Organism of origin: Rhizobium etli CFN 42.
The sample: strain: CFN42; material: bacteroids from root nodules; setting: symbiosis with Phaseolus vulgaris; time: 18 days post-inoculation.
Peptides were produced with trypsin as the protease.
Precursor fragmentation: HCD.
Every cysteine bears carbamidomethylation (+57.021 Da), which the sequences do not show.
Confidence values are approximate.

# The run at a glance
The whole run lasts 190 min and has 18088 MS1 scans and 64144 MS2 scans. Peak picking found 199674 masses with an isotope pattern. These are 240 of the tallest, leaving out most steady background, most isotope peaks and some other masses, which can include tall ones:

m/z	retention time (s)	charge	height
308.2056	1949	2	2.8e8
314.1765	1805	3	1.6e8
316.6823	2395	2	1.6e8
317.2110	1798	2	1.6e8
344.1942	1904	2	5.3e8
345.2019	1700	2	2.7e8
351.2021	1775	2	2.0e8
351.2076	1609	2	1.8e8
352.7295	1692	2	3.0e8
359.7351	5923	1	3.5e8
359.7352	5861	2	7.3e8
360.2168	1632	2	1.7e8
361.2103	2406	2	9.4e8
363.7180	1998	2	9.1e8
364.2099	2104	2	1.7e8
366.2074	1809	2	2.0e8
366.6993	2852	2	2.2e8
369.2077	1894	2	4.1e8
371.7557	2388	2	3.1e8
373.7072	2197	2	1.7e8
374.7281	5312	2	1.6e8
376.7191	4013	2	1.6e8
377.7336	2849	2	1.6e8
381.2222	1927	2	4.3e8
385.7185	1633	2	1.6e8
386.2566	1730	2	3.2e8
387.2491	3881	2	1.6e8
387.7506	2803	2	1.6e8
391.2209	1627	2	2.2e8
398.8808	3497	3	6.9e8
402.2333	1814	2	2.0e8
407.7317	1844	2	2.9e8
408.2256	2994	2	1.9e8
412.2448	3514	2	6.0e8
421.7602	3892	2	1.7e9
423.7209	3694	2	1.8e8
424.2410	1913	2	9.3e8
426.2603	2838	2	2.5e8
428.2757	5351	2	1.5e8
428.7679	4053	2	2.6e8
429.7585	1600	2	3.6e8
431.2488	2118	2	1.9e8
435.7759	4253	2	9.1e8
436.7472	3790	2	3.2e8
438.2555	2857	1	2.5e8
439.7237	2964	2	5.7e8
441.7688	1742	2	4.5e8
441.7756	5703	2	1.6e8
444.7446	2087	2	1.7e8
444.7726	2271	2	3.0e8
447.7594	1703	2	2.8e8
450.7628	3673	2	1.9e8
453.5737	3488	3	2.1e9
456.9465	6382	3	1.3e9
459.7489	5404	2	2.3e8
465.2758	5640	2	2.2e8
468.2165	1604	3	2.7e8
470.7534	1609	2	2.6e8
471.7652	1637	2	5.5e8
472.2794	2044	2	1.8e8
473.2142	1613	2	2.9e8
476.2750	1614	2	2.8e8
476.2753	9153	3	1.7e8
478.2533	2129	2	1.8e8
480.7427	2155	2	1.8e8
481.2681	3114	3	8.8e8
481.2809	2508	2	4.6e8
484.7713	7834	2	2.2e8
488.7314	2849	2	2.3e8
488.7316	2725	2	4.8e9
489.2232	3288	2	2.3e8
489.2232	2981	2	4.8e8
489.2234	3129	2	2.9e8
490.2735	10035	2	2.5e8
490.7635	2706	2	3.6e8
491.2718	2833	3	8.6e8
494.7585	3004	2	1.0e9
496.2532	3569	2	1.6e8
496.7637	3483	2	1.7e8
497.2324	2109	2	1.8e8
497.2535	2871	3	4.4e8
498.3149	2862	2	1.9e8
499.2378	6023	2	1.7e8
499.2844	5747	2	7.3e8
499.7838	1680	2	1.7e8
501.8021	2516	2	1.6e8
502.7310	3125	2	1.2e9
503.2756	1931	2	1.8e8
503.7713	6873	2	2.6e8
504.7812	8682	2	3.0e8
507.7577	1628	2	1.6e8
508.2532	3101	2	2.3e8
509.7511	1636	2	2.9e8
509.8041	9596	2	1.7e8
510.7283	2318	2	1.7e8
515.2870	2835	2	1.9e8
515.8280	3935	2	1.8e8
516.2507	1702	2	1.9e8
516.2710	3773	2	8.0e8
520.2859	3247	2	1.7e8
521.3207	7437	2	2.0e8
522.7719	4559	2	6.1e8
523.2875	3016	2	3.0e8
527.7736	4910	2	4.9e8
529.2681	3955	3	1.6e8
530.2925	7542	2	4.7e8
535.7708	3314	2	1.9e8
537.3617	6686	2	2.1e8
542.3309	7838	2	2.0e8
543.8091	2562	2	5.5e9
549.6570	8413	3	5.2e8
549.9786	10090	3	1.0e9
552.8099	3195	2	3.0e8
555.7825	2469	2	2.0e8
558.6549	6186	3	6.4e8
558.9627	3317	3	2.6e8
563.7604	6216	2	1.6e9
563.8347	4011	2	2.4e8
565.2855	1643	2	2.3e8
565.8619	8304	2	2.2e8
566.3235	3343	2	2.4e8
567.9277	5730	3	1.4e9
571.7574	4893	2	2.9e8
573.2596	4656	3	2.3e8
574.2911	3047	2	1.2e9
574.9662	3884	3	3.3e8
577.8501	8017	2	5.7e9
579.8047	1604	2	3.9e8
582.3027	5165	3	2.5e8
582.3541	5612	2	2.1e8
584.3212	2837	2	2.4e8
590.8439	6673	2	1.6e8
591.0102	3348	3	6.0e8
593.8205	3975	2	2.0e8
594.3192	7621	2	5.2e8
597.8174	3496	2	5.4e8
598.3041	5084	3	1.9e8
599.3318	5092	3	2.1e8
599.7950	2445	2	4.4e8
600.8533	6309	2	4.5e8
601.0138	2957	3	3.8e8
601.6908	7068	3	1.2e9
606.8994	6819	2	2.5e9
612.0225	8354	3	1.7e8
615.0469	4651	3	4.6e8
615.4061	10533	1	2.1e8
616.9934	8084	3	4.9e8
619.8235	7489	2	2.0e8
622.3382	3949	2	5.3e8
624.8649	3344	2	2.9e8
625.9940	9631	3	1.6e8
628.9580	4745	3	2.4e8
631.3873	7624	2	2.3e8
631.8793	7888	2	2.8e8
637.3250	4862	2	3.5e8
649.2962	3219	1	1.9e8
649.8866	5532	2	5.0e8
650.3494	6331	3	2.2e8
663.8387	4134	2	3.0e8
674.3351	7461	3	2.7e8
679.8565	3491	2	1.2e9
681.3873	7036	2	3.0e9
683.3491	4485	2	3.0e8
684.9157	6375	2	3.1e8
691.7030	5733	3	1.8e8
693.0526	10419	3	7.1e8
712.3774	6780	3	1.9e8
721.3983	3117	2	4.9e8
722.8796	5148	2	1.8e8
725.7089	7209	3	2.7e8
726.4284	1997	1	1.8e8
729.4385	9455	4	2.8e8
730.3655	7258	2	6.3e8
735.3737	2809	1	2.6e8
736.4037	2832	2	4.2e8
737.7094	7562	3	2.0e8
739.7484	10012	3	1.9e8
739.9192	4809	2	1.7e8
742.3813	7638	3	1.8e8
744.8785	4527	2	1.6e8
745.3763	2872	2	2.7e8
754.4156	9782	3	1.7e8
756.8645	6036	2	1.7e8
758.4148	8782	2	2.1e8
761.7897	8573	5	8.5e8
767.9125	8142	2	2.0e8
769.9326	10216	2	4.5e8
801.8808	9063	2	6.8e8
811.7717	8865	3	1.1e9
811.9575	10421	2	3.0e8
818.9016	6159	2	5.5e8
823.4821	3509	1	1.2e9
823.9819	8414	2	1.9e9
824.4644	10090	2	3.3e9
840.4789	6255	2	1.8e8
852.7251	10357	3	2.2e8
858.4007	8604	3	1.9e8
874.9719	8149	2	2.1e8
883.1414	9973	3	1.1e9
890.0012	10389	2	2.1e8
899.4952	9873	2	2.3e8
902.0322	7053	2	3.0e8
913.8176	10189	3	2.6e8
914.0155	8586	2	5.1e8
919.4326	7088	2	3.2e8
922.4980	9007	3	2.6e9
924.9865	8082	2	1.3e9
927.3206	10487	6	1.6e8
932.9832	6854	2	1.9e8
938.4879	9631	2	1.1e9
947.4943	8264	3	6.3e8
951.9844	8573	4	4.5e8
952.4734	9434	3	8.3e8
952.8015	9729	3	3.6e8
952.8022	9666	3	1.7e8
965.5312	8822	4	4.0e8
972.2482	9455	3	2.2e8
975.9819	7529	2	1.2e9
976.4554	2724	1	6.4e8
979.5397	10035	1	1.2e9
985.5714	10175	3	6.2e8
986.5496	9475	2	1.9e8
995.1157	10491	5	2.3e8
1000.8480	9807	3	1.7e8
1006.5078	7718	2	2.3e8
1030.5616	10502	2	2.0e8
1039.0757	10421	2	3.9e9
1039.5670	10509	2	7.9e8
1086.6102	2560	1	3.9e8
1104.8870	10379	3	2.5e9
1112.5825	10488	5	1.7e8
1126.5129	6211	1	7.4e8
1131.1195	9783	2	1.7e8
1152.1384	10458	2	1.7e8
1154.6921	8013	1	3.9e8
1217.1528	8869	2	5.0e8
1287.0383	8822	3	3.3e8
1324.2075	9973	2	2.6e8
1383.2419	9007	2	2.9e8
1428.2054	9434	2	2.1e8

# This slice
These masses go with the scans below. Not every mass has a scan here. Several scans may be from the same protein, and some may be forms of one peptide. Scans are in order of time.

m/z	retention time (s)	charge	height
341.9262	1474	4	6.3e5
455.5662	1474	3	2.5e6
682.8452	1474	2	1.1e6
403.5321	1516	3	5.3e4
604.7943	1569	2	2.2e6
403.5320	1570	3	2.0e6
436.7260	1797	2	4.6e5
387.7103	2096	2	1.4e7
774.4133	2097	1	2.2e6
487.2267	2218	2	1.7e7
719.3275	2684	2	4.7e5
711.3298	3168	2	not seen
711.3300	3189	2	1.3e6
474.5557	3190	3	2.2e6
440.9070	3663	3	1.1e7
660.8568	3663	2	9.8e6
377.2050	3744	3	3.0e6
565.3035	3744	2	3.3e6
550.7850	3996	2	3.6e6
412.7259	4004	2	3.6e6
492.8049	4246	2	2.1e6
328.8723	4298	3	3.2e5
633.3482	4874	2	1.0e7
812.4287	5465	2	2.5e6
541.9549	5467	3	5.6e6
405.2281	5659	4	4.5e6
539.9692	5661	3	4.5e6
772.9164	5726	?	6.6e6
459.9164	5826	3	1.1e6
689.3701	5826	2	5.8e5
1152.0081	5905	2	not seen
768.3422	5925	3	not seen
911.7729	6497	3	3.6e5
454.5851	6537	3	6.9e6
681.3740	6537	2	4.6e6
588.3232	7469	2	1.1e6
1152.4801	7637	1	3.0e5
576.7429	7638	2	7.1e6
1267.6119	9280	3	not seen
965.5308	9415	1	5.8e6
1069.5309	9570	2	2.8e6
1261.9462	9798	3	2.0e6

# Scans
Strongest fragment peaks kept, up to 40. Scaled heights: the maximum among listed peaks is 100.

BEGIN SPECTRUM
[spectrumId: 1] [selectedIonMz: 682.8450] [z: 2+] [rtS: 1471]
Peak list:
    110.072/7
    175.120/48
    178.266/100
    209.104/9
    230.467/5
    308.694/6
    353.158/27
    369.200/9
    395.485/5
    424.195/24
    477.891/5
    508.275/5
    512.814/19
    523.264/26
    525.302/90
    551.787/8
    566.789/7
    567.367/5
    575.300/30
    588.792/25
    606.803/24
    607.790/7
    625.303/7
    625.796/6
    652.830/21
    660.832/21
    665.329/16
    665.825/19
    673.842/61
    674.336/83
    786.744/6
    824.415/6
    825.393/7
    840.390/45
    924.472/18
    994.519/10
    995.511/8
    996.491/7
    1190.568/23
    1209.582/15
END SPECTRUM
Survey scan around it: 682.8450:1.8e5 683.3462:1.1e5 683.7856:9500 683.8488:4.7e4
First choice: SQHAVTTDGHRR
Chance of being right: 99%
Alternatives: none
From: Porphobilinogen deaminase (hemC, Q2K3D6)
Peak identities: 110.072: immonium H, 175.120: y1, 209.104: HA internal, 353.158: b3, 424.195: b4, 508.275: y4-NH3, 523.264: b5, 525.302: y4, 566.789: y10-NH3++, 575.300: y10++, 673.842: precursor-H2O++, 674.336: precursor-NH3++, 824.415: y7-H2O, 825.393: y7-NH3, 840.390: b8, 924.472: y8-NH3, 994.519: y9-H2O, 995.511: y9-NH3, 1190.568: b11

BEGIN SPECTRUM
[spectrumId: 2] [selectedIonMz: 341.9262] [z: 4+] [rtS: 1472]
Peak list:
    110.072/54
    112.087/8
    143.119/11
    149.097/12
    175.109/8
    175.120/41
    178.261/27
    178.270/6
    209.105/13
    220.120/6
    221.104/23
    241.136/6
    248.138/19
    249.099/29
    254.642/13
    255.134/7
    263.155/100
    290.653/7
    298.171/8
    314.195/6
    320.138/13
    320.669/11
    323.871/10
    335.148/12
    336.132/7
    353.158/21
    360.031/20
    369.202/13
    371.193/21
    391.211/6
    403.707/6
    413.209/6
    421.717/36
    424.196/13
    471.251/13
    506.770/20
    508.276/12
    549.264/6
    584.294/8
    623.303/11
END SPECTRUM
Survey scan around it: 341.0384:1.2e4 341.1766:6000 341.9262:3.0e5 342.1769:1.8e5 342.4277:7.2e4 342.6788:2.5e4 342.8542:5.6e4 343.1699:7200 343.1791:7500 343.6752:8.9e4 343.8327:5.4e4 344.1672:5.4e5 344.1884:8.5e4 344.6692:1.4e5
The same neutral mass as scan 1, at another charge and at about the same time. The peaks in common include that scan's b3, b4 and y1.
First choice: SQHAVTTDGHRR
Chance of being right: 99%
Alternatives: none
From: Porphobilinogen deaminase (hemC, Q2K3D6)
Peak identities: 110.072: immonium H, 112.087: immonium R-NH3, 175.120: y1, 209.105: HA internal, 254.642: y4-NH3++, 263.155: y4++, 314.195: y2-NH3, 320.669: y5++, 335.148: b3-H2O, 336.132: b3-NH3, 353.158: b3, 371.193: y6++, 421.717: y7++, 424.196: b4, 471.251: y8++, 506.770: y9++, 508.276: y4-NH3, 623.303: y5-NH3

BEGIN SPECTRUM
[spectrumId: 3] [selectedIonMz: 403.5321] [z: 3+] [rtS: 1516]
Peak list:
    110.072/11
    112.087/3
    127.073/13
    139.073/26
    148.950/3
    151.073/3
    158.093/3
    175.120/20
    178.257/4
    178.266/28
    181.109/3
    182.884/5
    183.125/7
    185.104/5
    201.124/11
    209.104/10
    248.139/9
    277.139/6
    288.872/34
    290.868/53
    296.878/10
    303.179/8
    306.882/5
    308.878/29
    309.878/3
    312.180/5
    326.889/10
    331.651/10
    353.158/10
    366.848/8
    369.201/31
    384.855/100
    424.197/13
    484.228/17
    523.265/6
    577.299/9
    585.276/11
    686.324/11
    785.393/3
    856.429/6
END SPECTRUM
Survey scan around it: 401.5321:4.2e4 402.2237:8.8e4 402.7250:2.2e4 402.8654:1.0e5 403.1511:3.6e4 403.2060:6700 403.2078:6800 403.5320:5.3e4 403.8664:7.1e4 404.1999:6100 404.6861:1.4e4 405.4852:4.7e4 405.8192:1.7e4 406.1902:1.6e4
Against scan 1, this peptide measures about 156.10 Da lighter. Shared peaks include scan 1's b3, b4, b5 and y1. Moved by the same mass: that scan's y4 to 369.201 (y3 here).
First choice: SQHAVTTDGHR
Chance of being right: 99%
Alternatives: none
From: Porphobilinogen deaminase (hemC, Q2K3D6)
Peak identities: 110.072: immonium H, 112.087: immonium R-NH3, 158.093: y1-NH3, 175.120: y1, 185.104: y3++, 312.180: y2, 353.158: b3, 369.201: y3, 424.197: b4, 484.228: y4, 523.265: b5, 585.276: y5, 686.324: y6, 785.393: y7, 856.429: y8

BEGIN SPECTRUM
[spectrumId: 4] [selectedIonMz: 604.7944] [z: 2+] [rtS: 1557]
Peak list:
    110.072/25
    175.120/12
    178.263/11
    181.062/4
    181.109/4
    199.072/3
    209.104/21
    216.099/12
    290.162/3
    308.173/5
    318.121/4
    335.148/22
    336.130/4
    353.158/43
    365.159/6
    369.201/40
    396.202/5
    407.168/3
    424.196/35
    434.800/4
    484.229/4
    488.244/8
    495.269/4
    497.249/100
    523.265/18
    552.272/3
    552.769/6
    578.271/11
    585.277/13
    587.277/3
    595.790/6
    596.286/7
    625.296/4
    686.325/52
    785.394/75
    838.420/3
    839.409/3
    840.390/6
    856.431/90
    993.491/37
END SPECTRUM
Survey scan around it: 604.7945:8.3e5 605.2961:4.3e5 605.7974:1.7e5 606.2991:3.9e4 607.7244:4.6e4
Same neutral mass as scan 3, at another charge. The peaks in common include scan 3's b5, y1, y3, y4, y5, y6, y7 and y8.
First choice: SQHAVTTDGHR
Chance of being right: 99%
Alternatives: none
From: Porphobilinogen deaminase (hemC, Q2K3D6)
Peak identities: 110.072: immonium H, 175.120: y1, 181.109: HA-CO internal, 199.072: b2-NH3, 209.104: HA internal, 216.099: b2, 308.173: HAV internal, 335.148: b3-H2O, 336.130: b3-NH3, 353.158: b3, 369.201: y3, 396.202: a4, 407.168: b4-NH3, 424.196: b4, 484.229: y4, 488.244: y9-H2O++, 495.269: a5, 497.249: y9++, 523.265: b5, 552.272: y10-H2O++, 552.769: y10-NH3++, 585.277: y5, 595.790: precursor-H2O++, 596.286: precursor-NH3++, 686.325: y6, 785.394: y7, 838.420: y8-H2O, 839.409: y8-NH3, 840.390: b8, 856.431: y8, 993.491: y9

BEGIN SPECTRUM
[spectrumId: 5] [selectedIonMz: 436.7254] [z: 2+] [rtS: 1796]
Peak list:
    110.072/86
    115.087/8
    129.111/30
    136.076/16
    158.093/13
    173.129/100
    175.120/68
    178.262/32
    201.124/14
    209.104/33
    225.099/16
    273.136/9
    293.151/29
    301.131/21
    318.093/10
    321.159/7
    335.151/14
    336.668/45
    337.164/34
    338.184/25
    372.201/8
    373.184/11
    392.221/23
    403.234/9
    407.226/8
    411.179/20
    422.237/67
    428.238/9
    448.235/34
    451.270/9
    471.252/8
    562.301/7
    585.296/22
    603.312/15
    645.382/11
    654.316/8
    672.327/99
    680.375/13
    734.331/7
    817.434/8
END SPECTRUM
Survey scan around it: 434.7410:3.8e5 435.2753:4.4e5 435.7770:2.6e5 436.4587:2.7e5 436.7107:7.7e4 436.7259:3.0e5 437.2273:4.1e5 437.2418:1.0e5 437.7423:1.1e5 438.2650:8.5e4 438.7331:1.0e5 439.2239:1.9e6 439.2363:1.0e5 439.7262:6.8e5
First choice: SISHLCR
Chance of being right: 99%
Alternatives: none
From: Probable transcriptional regulator protein, Cro/CI family (RHE_PC00134, Q2K1H8)
Peak identities: 110.072: immonium H, 158.093: y1-NH3, 173.129: a2, 175.120: y1, 201.124: b2, 225.099: SH internal, 293.151: y4++, 335.151: y2, 336.668: y5++, 338.184: ISH internal, 448.235: y3, 451.270: ISHL internal, 585.296: y4, 654.316: y5-H2O, 672.327: y5

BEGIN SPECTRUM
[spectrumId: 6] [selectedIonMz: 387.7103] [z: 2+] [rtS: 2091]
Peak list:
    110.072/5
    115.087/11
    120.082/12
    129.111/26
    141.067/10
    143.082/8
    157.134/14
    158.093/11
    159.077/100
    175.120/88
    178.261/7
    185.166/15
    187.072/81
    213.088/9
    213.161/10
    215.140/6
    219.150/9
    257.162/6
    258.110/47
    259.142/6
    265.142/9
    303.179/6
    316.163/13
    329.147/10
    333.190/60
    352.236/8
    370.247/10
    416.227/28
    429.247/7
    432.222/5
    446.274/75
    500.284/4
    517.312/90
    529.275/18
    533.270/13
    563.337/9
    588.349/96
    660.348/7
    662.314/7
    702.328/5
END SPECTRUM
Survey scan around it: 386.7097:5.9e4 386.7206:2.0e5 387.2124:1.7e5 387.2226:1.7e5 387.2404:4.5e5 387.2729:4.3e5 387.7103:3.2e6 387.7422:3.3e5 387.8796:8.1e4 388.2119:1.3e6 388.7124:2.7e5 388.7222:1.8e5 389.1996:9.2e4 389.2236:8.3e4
First choice: DAAALGTR
Chance of being right: 99%
Alternatives: none
From: Porphobilinogen deaminase (hemC, Q2K3D6)
Peak identities: 115.087: AA-CO internal, 143.082: AA internal, 158.093: y1-NH3, 159.077: a2, 175.120: y1, 187.072: b2, 258.110: b3, 259.142: y2-NH3, 316.163: y3-NH3, 329.147: b4, 333.190: y3, 429.247: y4-NH3, 446.274: y4, 500.284: y5-NH3, 517.312: y5, 588.349: y6

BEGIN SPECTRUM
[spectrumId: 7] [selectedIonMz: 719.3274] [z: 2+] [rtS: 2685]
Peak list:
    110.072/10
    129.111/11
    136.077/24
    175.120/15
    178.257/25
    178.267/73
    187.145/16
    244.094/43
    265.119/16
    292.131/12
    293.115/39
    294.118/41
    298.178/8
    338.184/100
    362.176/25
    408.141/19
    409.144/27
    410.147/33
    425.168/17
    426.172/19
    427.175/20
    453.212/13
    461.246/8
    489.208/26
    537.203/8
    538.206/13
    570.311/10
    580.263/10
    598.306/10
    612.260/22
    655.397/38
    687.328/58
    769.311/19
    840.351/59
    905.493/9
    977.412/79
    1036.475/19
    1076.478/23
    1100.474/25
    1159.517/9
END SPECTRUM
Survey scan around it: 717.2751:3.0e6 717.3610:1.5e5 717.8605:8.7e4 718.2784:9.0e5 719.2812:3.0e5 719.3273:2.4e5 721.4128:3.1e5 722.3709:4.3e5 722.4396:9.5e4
First choice: TLM[+15.9949]VHANSDDYR
Chance of being right: 99%
Alternatives: none
From: Superoxide dismutase [Cu-Zn] (sodC, Q2KAD3)
Peak identities: 110.072: immonium H, 136.077: immonium Y, 175.120: y1, 187.145: a2, 298.178: b3-CH4SO, 338.184: y2, 362.176: b3, 453.212: y3, 461.246: b4, 489.208: y8++, 570.311: a5, 580.263: y10-CH4SO++, 598.306: b5, 612.260: y10++, 687.328: precursor-CH4SO++, 769.311: y6, 840.351: y7, 977.412: y8, 1036.475: b10-CH4SO, 1076.478: y9, 1100.474: b10, 1159.517: y10-CH4SO

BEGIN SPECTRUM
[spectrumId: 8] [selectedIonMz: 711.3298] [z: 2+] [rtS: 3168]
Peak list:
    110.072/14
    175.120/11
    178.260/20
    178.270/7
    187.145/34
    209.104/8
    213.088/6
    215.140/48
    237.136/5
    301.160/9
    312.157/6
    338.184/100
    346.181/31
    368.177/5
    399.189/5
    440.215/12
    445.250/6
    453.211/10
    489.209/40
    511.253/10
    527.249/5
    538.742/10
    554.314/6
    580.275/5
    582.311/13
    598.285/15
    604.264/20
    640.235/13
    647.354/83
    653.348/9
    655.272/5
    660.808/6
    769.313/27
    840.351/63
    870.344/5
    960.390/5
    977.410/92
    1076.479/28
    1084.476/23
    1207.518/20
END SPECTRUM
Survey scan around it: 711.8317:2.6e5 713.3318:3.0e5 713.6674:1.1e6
Compared with scan 7, the neutral mass is about 16.00 Da lighter. Shared peaks include that scan's y1, y2, y3, y6, y7, y8, y8++ and y9. Shifted by that mass, divided by the ion's charge: that scan's b3 to 346.181, b4 to 445.250, b5 to 582.311, b10 to 1084.476, y10++ to 604.264.
First choice: TLMVHANSDDYR
Chance of being right: 99%
Alternatives: none
From: Superoxide dismutase [Cu-Zn] (sodC, Q2KAD3)
Peak identities: 110.072: immonium H, 175.120: y1, 187.145: a2, 209.104: HA internal, 215.140: b2, 237.136: VH internal, 338.184: y2, 346.181: b3, 368.177: MVH internal, 445.250: b4, 453.211: y3, 489.209: y8++, 538.742: y9++, 554.314: a5, 582.311: b5, 604.264: y10++, 653.348: b6, 655.272: y5, 660.808: y11++, 769.313: y6, 840.351: y7, 960.390: y8-NH3, 977.410: y8, 1076.479: y9, 1084.476: b10, 1207.518: y10

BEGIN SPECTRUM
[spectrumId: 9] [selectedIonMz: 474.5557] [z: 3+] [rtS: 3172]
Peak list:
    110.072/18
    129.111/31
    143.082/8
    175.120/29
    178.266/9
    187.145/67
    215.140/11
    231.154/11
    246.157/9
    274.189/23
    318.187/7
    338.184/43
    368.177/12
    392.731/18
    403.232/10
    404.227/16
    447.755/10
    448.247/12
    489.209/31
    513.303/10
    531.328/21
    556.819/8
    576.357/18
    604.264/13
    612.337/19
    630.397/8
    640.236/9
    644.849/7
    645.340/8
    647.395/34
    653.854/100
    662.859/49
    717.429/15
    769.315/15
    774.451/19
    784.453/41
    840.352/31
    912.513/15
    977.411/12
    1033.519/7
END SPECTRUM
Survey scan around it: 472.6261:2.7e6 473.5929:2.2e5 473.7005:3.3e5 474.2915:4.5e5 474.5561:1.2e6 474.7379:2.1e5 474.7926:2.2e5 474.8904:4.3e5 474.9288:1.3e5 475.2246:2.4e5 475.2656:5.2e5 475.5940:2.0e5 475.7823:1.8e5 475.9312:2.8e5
Same neutral mass as scan 8, in a different charge state and at about the same time. Shared peaks include that scan's b2, y1, y2, y6, y7, y8, y8++ and y10++.
First choice: TLMVHANSDDYR
Chance of being right: 99%
Alternatives: none
From: Superoxide dismutase [Cu-Zn] (sodC, Q2KAD3)
Peak identities: 110.072: immonium H, 175.120: y1, 187.145: a2, 215.140: b2, 318.187: a3, 338.184: y2, 368.177: MVH internal, 489.209: y8++, 604.264: y10++, 769.315: y6, 840.352: y7, 977.411: y8

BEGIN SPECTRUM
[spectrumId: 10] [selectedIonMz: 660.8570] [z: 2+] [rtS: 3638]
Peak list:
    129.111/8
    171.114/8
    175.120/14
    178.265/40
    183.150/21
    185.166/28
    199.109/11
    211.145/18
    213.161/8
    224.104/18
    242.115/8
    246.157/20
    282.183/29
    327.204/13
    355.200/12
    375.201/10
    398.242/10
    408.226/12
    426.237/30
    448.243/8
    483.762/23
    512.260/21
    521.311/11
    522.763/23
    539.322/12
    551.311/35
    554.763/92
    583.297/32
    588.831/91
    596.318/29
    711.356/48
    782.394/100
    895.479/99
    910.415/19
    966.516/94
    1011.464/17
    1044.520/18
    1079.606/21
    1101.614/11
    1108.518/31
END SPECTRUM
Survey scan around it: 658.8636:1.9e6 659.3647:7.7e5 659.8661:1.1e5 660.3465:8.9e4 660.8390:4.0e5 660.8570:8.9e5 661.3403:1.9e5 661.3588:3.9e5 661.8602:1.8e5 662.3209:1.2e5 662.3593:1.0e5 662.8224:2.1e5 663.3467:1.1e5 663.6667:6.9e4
First choice: GSPLALAQAHEAR
Chance of being right: 99%
Alternatives: none
From: Porphobilinogen deaminase (hemC, Q2K3D6)
Peak identities: 175.120: y1, 183.150: PL-CO internal, 211.145: PL internal, 224.104: b3-H2O, 242.115: b3, 246.157: y2, 282.183: PLA internal, 327.204: a4, 355.200: b4, 375.201: y3, 398.242: a5, 408.226: b5-H2O, 426.237: b5, 448.243: y8++, 483.762: y9++, 512.260: y4, 521.311: b6-H2O, 539.322: b6, 583.297: y5, 588.831: y11++, 711.356: y6, 782.394: y7, 895.479: y8, 966.516: y9, 1079.606: y10

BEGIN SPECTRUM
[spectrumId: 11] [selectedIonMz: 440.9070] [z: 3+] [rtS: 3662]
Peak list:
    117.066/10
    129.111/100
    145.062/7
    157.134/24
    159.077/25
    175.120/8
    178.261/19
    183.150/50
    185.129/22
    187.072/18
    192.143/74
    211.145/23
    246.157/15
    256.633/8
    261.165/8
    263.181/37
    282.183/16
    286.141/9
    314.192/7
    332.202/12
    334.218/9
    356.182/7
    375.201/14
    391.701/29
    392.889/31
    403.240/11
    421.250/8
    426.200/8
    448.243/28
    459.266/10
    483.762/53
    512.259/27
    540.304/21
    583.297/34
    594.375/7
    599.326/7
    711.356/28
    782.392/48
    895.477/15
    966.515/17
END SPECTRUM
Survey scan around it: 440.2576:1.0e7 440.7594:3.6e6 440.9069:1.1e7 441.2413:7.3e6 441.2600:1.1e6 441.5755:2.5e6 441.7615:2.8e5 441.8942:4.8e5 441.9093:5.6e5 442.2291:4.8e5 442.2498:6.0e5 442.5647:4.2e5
The same neutral mass as scan 10, at another charge and at about the same time. The peaks in common include scan 10's y4, y5, y6, y7, y8, y8++, y9 and y9++.
First choice: GSPLALAQAHEAR
Chance of being right: 99%
Alternatives: none
From: Porphobilinogen deaminase (hemC, Q2K3D6)
Peak identities: 117.066: a2, 145.062: b2, 157.134: LA-CO internal, 175.120: y1, 183.150: PL-CO internal, 185.129: LA internal, 211.145: PL internal, 246.157: y2, 256.633: y4++, 282.183: PLA internal, 356.182: y6++, 375.201: y3, 391.701: y7++, 392.889: y11+++, 448.243: y8++, 483.762: y9++, 512.259: y4, 540.304: y10++, 583.297: y5, 711.356: y6, 782.392: y7, 895.477: y8, 966.515: y9

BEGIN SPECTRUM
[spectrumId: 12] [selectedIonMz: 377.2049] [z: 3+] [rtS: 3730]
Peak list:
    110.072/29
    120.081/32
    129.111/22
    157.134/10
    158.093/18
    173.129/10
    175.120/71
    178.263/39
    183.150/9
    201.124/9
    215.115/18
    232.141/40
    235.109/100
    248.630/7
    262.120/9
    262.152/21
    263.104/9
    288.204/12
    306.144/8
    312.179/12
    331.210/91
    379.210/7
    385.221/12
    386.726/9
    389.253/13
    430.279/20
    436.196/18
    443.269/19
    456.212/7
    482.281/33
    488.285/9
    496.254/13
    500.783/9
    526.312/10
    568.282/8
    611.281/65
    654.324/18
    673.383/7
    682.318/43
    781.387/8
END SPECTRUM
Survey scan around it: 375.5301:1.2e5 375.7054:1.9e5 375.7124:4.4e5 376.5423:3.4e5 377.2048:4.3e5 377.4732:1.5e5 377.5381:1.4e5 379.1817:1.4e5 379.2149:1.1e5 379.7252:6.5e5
First choice: EDIRDAVVGR
Chance of being right: 99%
Alternatives: none
From: Porphobilinogen deaminase (hemC, Q2K3D6)
Peak identities: 158.093: y1-NH3, 175.120: y1, 215.115: y2-NH3, 232.141: y2, 248.630: b4-H2O++, 306.144: b5-H2O++, 331.210: y3, 385.221: DIR internal, 386.726: y7++, 430.279: y4, 443.269: y8++, 496.254: b4-H2O, 500.783: y9++, 611.281: b5-H2O, 682.318: b6-H2O, 781.387: b7-H2O

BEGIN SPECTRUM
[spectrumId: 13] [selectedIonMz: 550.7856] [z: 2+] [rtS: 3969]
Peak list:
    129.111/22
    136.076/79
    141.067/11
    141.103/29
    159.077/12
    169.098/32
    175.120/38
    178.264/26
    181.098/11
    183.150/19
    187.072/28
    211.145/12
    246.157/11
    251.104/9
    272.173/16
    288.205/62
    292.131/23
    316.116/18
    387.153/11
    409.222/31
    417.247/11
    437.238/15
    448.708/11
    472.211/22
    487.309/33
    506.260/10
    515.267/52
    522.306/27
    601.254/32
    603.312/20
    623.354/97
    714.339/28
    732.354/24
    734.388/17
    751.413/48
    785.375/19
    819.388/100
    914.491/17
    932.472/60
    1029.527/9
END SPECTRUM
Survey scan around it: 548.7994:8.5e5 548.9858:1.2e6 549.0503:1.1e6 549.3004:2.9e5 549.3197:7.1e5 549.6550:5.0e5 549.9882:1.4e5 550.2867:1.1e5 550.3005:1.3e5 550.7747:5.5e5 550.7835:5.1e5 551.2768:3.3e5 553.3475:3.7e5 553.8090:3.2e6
First choice: APLSEADIER
Chance of being right: 99%
Alternatives: none
From: Hypothetical conserved protein (RHE_CH03143, Q2K5H7)
Peak identities: 141.103: a2, 169.098: b2, 175.120: y1, 316.116: EAD internal, 417.247: y3, 506.260: y9-H2O++, 515.267: y9++, 603.312: y5, 714.339: y6-H2O, 732.354: y6, 819.388: y7, 932.472: y8, 1029.527: y9
Another precursor seems to contribute: ADYQTIYAR (2+, m/z 550.77): 187.072: b2, 246.157: y2, 409.222: y3, 522.306: y4, 623.354: y5, 751.413: y6

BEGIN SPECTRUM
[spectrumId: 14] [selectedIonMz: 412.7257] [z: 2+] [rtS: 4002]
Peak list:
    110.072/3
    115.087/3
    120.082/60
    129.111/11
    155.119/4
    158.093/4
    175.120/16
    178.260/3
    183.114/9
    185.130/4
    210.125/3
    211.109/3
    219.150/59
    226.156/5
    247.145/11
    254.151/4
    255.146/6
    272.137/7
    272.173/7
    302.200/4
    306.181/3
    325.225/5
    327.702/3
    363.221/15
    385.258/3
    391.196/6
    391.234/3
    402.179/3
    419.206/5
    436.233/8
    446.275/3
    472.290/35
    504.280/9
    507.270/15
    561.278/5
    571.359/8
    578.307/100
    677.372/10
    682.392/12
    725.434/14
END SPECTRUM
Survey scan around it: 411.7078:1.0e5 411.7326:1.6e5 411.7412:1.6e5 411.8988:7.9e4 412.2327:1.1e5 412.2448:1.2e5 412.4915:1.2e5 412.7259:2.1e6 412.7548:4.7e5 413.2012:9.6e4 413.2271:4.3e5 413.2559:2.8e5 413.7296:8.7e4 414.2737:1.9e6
First choice: FVAAFNR
Chance of being right: 99%
Alternatives: none
From: Hypothetical conserved protein (RHE_PE00010, Q2K005)
Peak identities: 120.082: immonium F, 158.093: y1-NH3, 175.120: y1, 219.150: a2, 247.145: b2, 272.137: y2-NH3, 419.206: y3-NH3, 436.233: y3, 507.270: y4, 561.278: y5-NH3, 578.307: y5, 677.372: y6

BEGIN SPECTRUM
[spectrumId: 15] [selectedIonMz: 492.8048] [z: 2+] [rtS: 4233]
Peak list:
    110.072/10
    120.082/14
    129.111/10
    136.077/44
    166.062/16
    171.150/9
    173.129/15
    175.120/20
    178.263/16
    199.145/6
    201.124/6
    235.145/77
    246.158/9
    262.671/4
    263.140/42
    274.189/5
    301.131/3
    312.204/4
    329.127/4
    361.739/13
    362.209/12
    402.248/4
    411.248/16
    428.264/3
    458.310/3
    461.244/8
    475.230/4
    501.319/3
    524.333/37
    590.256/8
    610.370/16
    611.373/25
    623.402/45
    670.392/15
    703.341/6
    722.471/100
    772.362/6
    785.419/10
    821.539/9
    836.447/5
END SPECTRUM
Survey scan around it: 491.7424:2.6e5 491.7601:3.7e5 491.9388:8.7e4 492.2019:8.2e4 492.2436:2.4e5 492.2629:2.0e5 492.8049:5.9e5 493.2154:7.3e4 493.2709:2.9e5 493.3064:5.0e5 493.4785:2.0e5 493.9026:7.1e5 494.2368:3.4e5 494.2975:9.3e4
First choice: YVVVIHVR
Chance of being right: 99%
Alternatives: none
From: Hypothetical conserved protein (RHE_PE00010, Q2K005)
Peak identities: 110.072: immonium H, 136.077: immonium Y, 171.150: VV-CO internal, 175.120: y1, 199.145: VV internal, 235.145: a2, 262.671: y4++, 263.140: b2, 274.189: y2, 312.204: y5++, 361.739: y6++, 362.209: b3, 411.248: y3, 524.333: y4, 623.402: y5, 722.471: y6, 821.539: y7

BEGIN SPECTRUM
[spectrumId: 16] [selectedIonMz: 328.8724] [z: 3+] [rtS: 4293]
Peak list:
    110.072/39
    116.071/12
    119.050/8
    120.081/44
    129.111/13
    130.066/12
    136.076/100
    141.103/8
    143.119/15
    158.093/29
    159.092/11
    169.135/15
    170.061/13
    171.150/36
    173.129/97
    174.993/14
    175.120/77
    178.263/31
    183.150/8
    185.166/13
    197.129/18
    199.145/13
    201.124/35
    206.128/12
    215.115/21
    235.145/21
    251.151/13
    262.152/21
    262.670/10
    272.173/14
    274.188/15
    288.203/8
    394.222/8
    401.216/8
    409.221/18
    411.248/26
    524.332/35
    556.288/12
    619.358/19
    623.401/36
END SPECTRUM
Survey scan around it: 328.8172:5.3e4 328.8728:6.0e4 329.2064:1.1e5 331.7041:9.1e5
The same neutral mass as scan 15, at another charge. Recurring here: scan 15's y1, y2, y3, y4, y4++ and y5.
First choice: YVVVIHVR
Chance of being right: 99%
Alternatives: none
From: Hypothetical conserved protein (RHE_PE00010, Q2K005)
Peak identities: 110.072: immonium H, 136.076: immonium Y, 158.093: y1-NH3, 171.150: VV-CO internal, 175.120: y1, 199.145: VV internal, 206.128: y3++, 235.145: a2, 251.151: IH internal, 262.670: y4++, 274.188: y2, 394.222: y3-NH3, 411.248: y3, 524.332: y4, 623.401: y5

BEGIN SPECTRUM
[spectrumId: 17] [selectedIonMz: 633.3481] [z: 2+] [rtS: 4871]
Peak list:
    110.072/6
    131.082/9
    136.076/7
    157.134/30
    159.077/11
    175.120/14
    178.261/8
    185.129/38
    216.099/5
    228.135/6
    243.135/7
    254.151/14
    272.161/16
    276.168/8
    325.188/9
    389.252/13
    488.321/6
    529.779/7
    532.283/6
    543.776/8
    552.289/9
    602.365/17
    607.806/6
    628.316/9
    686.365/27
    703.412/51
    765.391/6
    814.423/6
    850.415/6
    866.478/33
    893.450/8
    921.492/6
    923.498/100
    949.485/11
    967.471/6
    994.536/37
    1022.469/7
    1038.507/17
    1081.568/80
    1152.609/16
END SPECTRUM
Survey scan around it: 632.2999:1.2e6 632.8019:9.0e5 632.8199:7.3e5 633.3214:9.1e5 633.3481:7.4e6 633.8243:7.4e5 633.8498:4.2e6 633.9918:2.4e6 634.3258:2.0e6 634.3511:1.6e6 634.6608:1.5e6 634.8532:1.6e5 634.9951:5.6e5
First choice: LASAGYTNVITR
Chance of being right: 99%
Alternatives: none
From: GDP-L-fucose synthase (nolK, Q2KC59)
Peak identities: 131.082: AS-CO internal, 136.076: immonium Y, 157.134: a2, 159.077: AS internal, 175.120: y1, 185.129: b2, 216.099: TN internal, 254.151: b3-H2O, 272.161: b3, 276.168: y2, 325.188: b4-H2O, 389.252: y3, 488.321: y4, 532.283: y10-H2O++, 602.365: y5, 703.412: y6, 866.478: y7, 923.498: y8, 994.536: y9, 1081.568: y10, 1152.609: y11

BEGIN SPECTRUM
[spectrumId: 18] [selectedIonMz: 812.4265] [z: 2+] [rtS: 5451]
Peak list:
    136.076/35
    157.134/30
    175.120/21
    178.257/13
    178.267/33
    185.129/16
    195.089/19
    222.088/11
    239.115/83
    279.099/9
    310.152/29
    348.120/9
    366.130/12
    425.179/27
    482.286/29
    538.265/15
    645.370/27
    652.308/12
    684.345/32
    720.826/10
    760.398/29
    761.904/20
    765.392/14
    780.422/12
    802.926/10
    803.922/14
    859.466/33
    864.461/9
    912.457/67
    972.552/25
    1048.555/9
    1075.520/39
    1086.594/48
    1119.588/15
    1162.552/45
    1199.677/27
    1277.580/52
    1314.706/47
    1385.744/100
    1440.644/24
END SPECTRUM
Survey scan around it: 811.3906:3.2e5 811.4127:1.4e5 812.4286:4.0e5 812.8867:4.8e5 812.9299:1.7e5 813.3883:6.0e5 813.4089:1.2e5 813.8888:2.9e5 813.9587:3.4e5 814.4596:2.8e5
First choice: THADLNLVDQAATVR
Chance of being right: 99%
Alternatives: none
From: GDP-L-fucose synthase (nolK, Q2KC59)
Peak identities: 175.120: y1, 239.115: b2, 310.152: b3, 425.179: b4, 538.265: b5, 645.370: y6, 652.308: b6, 760.398: y7, 761.904: y14++, 765.392: b7, 803.922: precursor-NH3++, 859.466: y8, 864.461: b8, 972.552: y9, 1086.594: y10, 1199.677: y11, 1314.706: y12, 1385.744: y13
Another precursor seems to contribute: ALYDSYVESDGHIR (2+, m/z 812.89): 185.129: b2, 482.286: y4, 684.345: y6, 912.457: y8, 1075.520: y9, 1162.552: y10, 1277.580: y11, 1440.644: y12

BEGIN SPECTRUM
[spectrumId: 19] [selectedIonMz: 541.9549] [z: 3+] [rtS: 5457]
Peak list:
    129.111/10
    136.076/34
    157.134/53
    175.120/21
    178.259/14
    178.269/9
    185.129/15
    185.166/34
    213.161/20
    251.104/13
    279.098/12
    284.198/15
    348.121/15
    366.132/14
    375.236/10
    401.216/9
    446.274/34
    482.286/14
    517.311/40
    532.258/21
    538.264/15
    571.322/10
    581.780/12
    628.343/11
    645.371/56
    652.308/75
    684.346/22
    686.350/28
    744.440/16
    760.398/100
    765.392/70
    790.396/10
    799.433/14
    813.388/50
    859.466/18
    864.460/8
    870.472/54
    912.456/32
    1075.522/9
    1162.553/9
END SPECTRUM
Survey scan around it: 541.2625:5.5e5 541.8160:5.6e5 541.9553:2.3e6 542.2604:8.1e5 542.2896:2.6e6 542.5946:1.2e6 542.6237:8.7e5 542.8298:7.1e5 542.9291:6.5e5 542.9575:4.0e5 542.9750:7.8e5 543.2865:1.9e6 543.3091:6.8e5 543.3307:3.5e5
The same neutral mass as scan 18, in a different charge state and at about the same time. Recurring here: scan 18's b5, b6, b7, b8, y1, y6, y7 and y8.
First choice: THADLNLVDQAATVR
Chance of being right: 99%
Alternatives: none
From: GDP-L-fucose synthase (nolK, Q2KC59)
Peak identities: 175.120: y1, 185.166: LV-CO internal, 213.161: LV internal, 375.236: y3, 446.274: y4, 517.311: y5, 538.264: b5, 628.343: y6-NH3, 645.371: y6, 652.308: b6, 760.398: y7, 765.392: b7, 859.466: y8, 864.460: b8
Another precursor seems to contribute: ALYDSYVESDGHIR (3+, m/z 542.26): 185.129: b2, 482.286: y4, 684.346: y6, 813.388: y7, 912.456: y8, 1075.522: y9, 1162.553: y10

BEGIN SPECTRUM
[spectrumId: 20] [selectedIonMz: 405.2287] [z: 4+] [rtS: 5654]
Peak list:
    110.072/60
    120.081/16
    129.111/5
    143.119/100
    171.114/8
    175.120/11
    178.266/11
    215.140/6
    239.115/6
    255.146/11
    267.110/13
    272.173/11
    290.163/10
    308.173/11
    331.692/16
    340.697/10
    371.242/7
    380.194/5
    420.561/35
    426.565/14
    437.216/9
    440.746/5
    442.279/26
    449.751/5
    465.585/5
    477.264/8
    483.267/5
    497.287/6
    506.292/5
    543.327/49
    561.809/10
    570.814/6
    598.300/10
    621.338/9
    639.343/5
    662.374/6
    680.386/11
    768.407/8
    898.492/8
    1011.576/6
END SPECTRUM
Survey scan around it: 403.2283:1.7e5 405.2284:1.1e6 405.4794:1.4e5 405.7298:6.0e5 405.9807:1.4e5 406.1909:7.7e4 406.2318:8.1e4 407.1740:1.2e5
First choice: GLGIHEIAFHTAVPR
Chance of being right: 99%
Alternatives: none
From: Hypothetical conserved protein (RHE_CH03143, Q2K5H7)
Peak identities: 110.072: immonium H, 120.081: immonium F, 143.119: a2, 171.114: b2, 175.120: y1, 239.115: HT internal, 255.146: y2-NH3, 267.110: HE internal, 272.173: y2, 308.173: GIH internal, 331.692: y6-H2O++, 340.697: y6++, 371.242: y3, 380.194: IHE internal, 426.565: y11+++, 437.216: GIHE internal, 440.746: y8-H2O++, 442.279: y4, 449.751: y8++, 483.267: y13+++, 497.287: y9-H2O++, 506.292: y9++, 543.327: y5, 561.809: y10-H2O++, 570.814: y10++, 639.343: y11++, 662.374: y6-H2O, 680.386: y6, 898.492: y8, 1011.576: y9

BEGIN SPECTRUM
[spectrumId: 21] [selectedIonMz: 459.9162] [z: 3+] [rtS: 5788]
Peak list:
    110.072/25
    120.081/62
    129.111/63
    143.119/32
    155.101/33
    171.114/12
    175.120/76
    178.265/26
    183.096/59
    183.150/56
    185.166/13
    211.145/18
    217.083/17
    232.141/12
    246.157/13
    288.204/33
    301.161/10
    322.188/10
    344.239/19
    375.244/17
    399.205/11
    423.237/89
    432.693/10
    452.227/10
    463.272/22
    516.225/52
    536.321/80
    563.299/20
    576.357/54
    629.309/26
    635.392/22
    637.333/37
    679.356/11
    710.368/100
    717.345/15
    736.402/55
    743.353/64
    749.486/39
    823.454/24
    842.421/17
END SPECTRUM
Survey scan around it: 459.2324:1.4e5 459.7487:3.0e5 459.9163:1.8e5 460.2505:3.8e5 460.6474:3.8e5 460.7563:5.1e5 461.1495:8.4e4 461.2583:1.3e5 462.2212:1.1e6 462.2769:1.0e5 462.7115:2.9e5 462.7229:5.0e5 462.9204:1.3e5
First choice: M[+15.9949]RPDINVITFR
Chance of being right: 99%
Alternatives: none
From: Porphobilinogen deaminase (hemC, Q2K3D6)
Peak identities: 120.081: immonium F, 175.120: y1, 322.188: y2, 423.237: y3, 452.227: b4-CH4SO, 516.225: b4, 536.321: y4, 629.309: b5, 635.392: y5, 679.356: b6-CH4SO, 743.353: b6, 842.421: b7

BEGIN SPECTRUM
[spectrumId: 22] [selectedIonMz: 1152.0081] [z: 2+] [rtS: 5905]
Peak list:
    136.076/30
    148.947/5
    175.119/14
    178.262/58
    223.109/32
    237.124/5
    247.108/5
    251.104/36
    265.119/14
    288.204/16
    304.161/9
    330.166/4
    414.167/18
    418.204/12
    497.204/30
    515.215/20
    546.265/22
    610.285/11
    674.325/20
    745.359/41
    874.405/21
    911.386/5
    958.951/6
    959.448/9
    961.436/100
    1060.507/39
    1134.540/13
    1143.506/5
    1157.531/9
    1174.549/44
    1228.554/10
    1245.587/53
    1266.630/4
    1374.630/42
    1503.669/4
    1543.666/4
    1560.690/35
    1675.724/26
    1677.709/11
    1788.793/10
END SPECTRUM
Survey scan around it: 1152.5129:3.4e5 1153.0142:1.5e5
First choice: SYYTLDGEEANVSEAQQNER
Chance of being right: 99%
Alternatives: none
From: Hypothetical conserved protein (RHE_PE00010, Q2K005)
Peak identities: 136.076: immonium Y, 175.119: y1, 223.109: a2, 237.124: YT-CO internal, 247.108: YT-H2O internal, 251.104: b2, 265.119: YT internal, 304.161: y2, 330.166: TLD internal, 414.167: b3, 418.204: y3, 497.204: b4-H2O, 515.215: b4, 546.265: y4, 610.285: b5-H2O, 674.325: y5, 745.359: y6, 874.405: y7, 911.386: b8-H2O, 961.436: y8, 1060.507: y9, 1143.506: precursor-NH3++, 1157.531: y10-NH3, 1174.549: y10, 1228.554: y11-NH3, 1245.587: y11, 1374.630: y12, 1503.669: y13, 1543.666: y14-NH3, 1560.690: y14, 1675.724: y15, 1788.793: y16

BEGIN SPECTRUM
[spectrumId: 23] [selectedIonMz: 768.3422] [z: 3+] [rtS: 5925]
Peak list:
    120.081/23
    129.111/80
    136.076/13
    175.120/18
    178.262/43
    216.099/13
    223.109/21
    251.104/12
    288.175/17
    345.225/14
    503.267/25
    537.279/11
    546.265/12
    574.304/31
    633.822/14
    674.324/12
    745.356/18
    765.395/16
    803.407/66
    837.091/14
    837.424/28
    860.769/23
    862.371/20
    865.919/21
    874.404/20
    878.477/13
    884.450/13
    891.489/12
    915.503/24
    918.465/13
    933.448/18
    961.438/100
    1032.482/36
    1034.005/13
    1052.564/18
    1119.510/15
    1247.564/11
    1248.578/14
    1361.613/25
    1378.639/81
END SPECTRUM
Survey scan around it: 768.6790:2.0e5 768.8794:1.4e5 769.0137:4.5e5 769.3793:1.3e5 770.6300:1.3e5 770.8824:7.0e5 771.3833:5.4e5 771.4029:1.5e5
Same neutral mass as scan 22, at another charge and at about the same time. The peaks in common include scan 22's b2, y1, y4, y5, y6, y7 and y8.
First choice: SYYTLDGEEANVSEAQQNER
Chance of being right: 90%
Alternatives: none
From: Hypothetical conserved protein (RHE_PE00010, Q2K005)
Peak identities: 136.076: immonium Y, 175.120: y1, 223.109: a2, 251.104: b2, 546.265: y4, 674.324: y5, 745.356: y6, 874.404: y7, 961.438: y8

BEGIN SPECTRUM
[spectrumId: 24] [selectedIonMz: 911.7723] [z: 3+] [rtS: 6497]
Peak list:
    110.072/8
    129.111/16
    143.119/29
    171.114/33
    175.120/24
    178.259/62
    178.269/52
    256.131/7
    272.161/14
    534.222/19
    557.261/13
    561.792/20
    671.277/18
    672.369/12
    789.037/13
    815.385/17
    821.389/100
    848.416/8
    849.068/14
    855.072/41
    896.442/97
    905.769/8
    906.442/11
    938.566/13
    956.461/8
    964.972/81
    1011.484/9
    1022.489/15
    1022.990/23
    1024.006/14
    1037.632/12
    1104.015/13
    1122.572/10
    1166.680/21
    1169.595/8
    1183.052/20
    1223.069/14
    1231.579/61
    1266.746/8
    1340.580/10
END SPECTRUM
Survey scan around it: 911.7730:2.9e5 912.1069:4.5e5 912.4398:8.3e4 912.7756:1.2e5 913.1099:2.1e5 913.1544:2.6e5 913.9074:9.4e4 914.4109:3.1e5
First choice: AVTPGTYDHPAASVEDMYRPELSAR
Chance of being right: 90%
Alternatives: none
From: Hypothetical conserved protein (RHE_PE00010, Q2K005)
Peak identities: 110.072: immonium H, 143.119: a2, 171.114: b2, 175.120: y1, 256.131: TPG internal, 272.161: b3, 534.222: PGTYD internal, 561.792: y9++, 671.277: PGTYDH internal, 672.369: y6, 821.389: y22+++, 855.072: y23+++, 896.442: y16++, 905.769: precursor-H2O+++, 956.461: y17-NH3++, 964.972: y17++, 1022.489: y18++, 1022.990: y18++ isotope, 1104.015: y19++, 1122.572: y9, 1183.052: y21++, 1223.069: y22-NH3++, 1231.579: y22++

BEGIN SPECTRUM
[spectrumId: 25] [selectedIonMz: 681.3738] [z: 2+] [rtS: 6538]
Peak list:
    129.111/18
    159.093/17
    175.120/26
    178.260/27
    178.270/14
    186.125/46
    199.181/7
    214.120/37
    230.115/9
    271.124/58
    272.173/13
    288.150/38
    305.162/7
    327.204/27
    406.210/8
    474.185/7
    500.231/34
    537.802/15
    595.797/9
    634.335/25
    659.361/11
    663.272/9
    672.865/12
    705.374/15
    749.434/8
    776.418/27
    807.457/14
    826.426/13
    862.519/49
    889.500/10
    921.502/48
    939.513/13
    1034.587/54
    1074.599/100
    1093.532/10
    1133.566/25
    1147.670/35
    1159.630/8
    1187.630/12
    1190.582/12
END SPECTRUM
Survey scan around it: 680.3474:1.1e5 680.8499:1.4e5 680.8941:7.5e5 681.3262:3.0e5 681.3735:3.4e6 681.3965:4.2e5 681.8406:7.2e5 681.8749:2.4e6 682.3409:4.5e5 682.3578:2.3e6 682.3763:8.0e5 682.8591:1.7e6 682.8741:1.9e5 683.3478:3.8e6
Against scan 21, the neutral mass is about 15.99 Da lighter. Recurring here: scan 21's y1. Moved by the same mass: that scan's b4 to 500.231, b7 to 826.426.
First choice: MRPDINVITFR
Chance of being right: 99%
Alternatives: none
From: Porphobilinogen deaminase (hemC, Q2K3D6)
Peak identities: 175.120: y1, 186.125: NV-CO internal, 214.120: NV internal, 271.124: b2-NH3, 288.150: b2, 305.162: y2-NH3, 327.204: INV internal, 406.210: y3-NH3, 500.231: b4, 537.802: y9++, 672.865: precursor-NH3++, 749.434: y6, 826.426: b7, 862.519: y7, 921.502: b8-H2O, 939.513: b8, 1074.599: y9, 1159.630: a10, 1187.630: b10

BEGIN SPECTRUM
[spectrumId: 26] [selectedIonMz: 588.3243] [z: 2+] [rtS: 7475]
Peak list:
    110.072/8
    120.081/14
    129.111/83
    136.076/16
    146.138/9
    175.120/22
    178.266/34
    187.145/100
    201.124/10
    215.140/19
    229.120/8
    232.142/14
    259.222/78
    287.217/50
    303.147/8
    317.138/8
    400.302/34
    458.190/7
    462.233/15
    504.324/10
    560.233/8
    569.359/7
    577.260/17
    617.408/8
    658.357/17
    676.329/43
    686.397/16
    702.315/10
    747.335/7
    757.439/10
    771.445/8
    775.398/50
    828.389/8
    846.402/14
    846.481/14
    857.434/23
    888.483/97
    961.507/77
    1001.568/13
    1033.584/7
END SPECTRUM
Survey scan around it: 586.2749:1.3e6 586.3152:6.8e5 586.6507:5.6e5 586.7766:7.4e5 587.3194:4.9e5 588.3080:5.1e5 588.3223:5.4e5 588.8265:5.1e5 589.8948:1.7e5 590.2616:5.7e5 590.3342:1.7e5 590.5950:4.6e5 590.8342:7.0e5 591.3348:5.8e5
First choice: FSGLIITPDGR
Chance of being right: 65%
Alternatives: none
From: Porphobilinogen deaminase (hemC, Q2K3D6), if the peptide is right
Peak identities: 120.081: immonium F, 175.120: y1, 232.142: y2, 658.357: y6, 771.445: y7

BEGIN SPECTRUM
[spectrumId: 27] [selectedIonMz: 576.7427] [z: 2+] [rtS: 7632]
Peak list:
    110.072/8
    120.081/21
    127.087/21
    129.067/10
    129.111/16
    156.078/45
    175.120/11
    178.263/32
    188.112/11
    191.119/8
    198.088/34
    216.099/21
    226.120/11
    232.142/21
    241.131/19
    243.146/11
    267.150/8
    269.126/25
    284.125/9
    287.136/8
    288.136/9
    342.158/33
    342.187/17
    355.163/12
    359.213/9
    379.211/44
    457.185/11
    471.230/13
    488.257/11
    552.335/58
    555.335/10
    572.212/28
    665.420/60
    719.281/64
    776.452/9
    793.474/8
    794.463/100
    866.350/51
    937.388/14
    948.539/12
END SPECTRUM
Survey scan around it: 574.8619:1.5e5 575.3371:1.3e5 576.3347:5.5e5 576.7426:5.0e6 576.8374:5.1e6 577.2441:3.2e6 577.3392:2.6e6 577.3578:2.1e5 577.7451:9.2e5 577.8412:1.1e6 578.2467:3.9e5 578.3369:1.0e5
First choice: AGSAFFDDWH
Chance of being right: 99%
Alternatives: none
From: Porphobilinogen deaminase (hemC, Q2K3D6)
Peak identities: 110.072: immonium H, 120.081: immonium F, 129.067: b2, 156.078: y1, 198.088: b3-H2O, 216.099: b3, 269.126: b4-H2O, 287.136: b4, 342.158: y2, 457.185: y3, 572.212: y4, 719.281: y5, 866.350: y6, 937.388: y7

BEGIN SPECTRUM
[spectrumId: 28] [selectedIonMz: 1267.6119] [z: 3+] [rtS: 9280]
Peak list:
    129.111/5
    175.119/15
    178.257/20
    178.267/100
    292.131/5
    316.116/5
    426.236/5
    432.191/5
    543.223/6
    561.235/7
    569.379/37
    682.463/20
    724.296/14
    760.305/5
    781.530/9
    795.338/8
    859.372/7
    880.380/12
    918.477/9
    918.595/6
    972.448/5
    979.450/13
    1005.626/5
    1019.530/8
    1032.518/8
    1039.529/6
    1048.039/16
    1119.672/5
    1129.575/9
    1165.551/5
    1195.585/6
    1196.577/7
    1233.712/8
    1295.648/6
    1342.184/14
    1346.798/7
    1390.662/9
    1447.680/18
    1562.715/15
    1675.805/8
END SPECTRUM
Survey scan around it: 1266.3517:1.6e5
First choice: QYGTQYASAM[+15.9949]PTNLYGPNDSYDLNNSHVLPALIR as its M+1 isotope
Chance of being right: 90%
Alternatives: none
From: GDP-L-fucose synthase (nolK, Q2KC59)
Peak identities: 175.119: y1, 292.131: b2, 426.236: PTNL internal, 432.191: b4-H2O, 561.235: b5-NH3, 569.379: y5, 682.463: y6, 724.296: b6-NH3, 781.530: y7, 795.338: b7-NH3, 918.595: y8, 1005.626: y9, 1019.530: y18++, 1039.529: y19-NH3++, 1048.039: y19++, 1119.672: y10, 1129.575: y20++, 1233.712: y11, 1342.184: y24++, 1346.798: y12, 1675.805: y30++

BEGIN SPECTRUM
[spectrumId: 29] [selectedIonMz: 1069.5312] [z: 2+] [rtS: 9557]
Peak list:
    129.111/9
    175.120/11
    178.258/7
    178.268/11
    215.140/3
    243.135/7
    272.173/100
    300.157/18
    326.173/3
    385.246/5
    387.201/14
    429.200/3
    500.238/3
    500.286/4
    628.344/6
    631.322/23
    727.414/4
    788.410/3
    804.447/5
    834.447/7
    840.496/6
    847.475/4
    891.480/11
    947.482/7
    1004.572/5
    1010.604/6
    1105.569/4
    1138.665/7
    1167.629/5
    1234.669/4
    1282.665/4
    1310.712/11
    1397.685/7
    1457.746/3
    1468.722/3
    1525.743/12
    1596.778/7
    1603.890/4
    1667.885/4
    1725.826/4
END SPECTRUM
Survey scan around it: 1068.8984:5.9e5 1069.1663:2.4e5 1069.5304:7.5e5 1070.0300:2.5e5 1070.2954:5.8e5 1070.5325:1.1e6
First choice: unidentified
Seems to contain ions of: GAVGADPLM[+15.9949]GDGAGILVQIPDR (2+, m/z 1069.55): 175.120: y1, 387.201: y3, 500.286: y4, 628.344: y5, 727.414: y6, 840.496: y7, 1010.604: y9, 1138.665: y11, 1310.712: y13, 1457.746: y14, 1667.885: y16

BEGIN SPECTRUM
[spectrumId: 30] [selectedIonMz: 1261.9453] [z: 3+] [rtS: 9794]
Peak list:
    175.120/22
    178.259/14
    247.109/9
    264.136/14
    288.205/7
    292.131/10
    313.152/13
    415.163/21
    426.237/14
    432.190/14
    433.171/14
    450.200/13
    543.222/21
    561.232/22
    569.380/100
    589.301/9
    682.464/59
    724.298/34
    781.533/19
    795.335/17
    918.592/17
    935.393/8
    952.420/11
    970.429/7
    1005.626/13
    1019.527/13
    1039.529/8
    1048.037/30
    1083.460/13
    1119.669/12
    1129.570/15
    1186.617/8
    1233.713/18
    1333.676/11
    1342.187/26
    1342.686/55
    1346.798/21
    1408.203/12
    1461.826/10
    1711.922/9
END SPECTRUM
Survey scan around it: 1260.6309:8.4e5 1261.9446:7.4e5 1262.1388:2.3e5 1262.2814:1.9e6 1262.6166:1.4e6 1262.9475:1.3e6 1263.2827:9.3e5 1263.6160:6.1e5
First choice: QYGTQYASAMPTNLYGPNDSYDLNNSHVLPALIR
Chance of being right: 99%
Alternatives: none
From: GDP-L-fucose synthase (nolK, Q2KC59)
Peak identities: 175.120: y1, 264.136: a2, 288.205: y2, 292.131: b2, 313.152: PTN internal, 426.237: PTNL internal, 432.190: b4-H2O, 433.171: b4-NH3, 450.200: b4, 561.232: b5-NH3, 569.380: y5, 589.301: PTNLY internal, 682.464: y6, 724.298: b6-NH3, 781.533: y7, 795.335: b7-NH3, 918.592: y8, 952.420: b9-H2O, 970.429: b9, 1005.626: y9, 1019.527: y18++, 1039.529: y19-NH3++, 1048.037: y19++, 1083.460: b10-H2O, 1119.669: y10, 1129.570: y20++, 1233.713: y11, 1333.676: y24-NH3++, 1342.187: y24++, 1342.686: y24++ isotope, 1346.798: y12, 1461.826: y13, 1711.922: y15

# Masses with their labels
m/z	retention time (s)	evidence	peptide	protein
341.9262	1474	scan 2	SQHAVTTDGHRR	hemC
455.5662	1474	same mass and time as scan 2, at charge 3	SQHAVTTDGHRR	hemC
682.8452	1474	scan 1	SQHAVTTDGHRR	hemC
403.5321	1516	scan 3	SQHAVTTDGHR	hemC
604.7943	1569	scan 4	SQHAVTTDGHR	hemC
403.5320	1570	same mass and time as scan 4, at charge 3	SQHAVTTDGHR	hemC
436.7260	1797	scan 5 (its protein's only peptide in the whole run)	SISHLCR	Probable transcriptional regulator protein, Cro/CI family (Q2K1H8) (rests on one peptide)
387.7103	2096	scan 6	DAAALGTR	hemC
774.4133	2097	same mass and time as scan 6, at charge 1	DAAALGTR	hemC
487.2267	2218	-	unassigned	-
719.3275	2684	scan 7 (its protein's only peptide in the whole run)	TLM[+15.9949]VHANSDDYR	sodC (rests on one peptide)
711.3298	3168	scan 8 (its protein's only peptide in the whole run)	TLMVHANSDDYR	sodC (rests on one peptide)
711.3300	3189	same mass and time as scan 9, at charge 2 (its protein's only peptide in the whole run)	TLMVHANSDDYR	sodC (rests on one peptide)
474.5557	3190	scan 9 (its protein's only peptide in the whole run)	TLMVHANSDDYR	sodC (rests on one peptide)
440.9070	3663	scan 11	GSPLALAQAHEAR	hemC
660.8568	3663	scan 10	GSPLALAQAHEAR	hemC
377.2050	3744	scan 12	EDIRDAVVGR	hemC
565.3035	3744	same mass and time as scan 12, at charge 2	EDIRDAVVGR	hemC
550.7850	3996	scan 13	APLSEADIER	Hypothetical conserved protein (Q2K5H7)
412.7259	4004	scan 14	FVAAFNR	Hypothetical conserved protein (Q2K005)
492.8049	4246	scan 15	YVVVIHVR	Hypothetical conserved protein (Q2K005)
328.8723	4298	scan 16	YVVVIHVR	Hypothetical conserved protein (Q2K005)
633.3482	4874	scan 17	LASAGYTNVITR	nolK
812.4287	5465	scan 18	THADLNLVDQAATVR	nolK
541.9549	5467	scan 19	THADLNLVDQAATVR	nolK
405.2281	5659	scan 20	GLGIHEIAFHTAVPR	Hypothetical conserved protein (Q2K5H7)
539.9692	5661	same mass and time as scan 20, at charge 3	GLGIHEIAFHTAVPR	Hypothetical conserved protein (Q2K5H7)
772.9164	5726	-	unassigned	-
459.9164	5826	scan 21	M[+15.9949]RPDINVITFR	hemC
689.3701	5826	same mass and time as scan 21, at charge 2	M[+15.9949]RPDINVITFR	hemC
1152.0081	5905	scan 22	SYYTLDGEEANVSEAQQNER	Hypothetical conserved protein (Q2K005)
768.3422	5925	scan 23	SYYTLDGEEANVSEAQQNER	Hypothetical conserved protein (Q2K005)
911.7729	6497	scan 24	AVTPGTYDHPAASVEDMYRPELSAR	Hypothetical conserved protein (Q2K005)
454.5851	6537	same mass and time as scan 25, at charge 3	MRPDINVITFR	hemC
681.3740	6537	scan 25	MRPDINVITFR	hemC
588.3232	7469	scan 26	FSGLIITPDGR (uncertain)	hemC, if the peptide is right
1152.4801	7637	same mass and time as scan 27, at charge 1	AGSAFFDDWH	hemC
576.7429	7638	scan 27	AGSAFFDDWH	hemC
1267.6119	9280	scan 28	QYGTQYASAM[+15.9949]PTNLYGPNDSYDLNNSHVLPALIR as its M+1 isotope	nolK
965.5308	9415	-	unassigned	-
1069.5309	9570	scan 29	unassigned	-
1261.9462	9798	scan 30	QYGTQYASAMPTNLYGPNDSYDLNNSHVLPALIR	nolK

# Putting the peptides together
- Scans 1, 2, 3, 4, 6, 10, 11, 12, 21, 25 and 27: 7 peptides of Porphobilinogen deaminase (hemC, Q2K3D6). These scans cover residues 12-24, 104-113, 141-151, 272-291 and 300-309 of its 309 residues. Scan 26 may belong here too.
- Scans 13 and 20: 2 peptides of Hypothetical conserved protein (RHE_CH03143, Q2K5H7). These scans cover residues 40-54 and 132-141 of its 235 residues.
- Scans 14, 15, 16, 22, 23 and 24: 4 peptides of Hypothetical conserved protein (RHE_PE00010, Q2K005). These scans cover residues 1684-1711, 1764-1770 and 1786-1810 of its 1823 residues.
- Scans 17, 18, 19, 28 and 30: 3 peptides of GDP-L-fucose synthase (nolK, Q2KC59). These scans cover residues 24-50 and 154-187 of its 309 residues.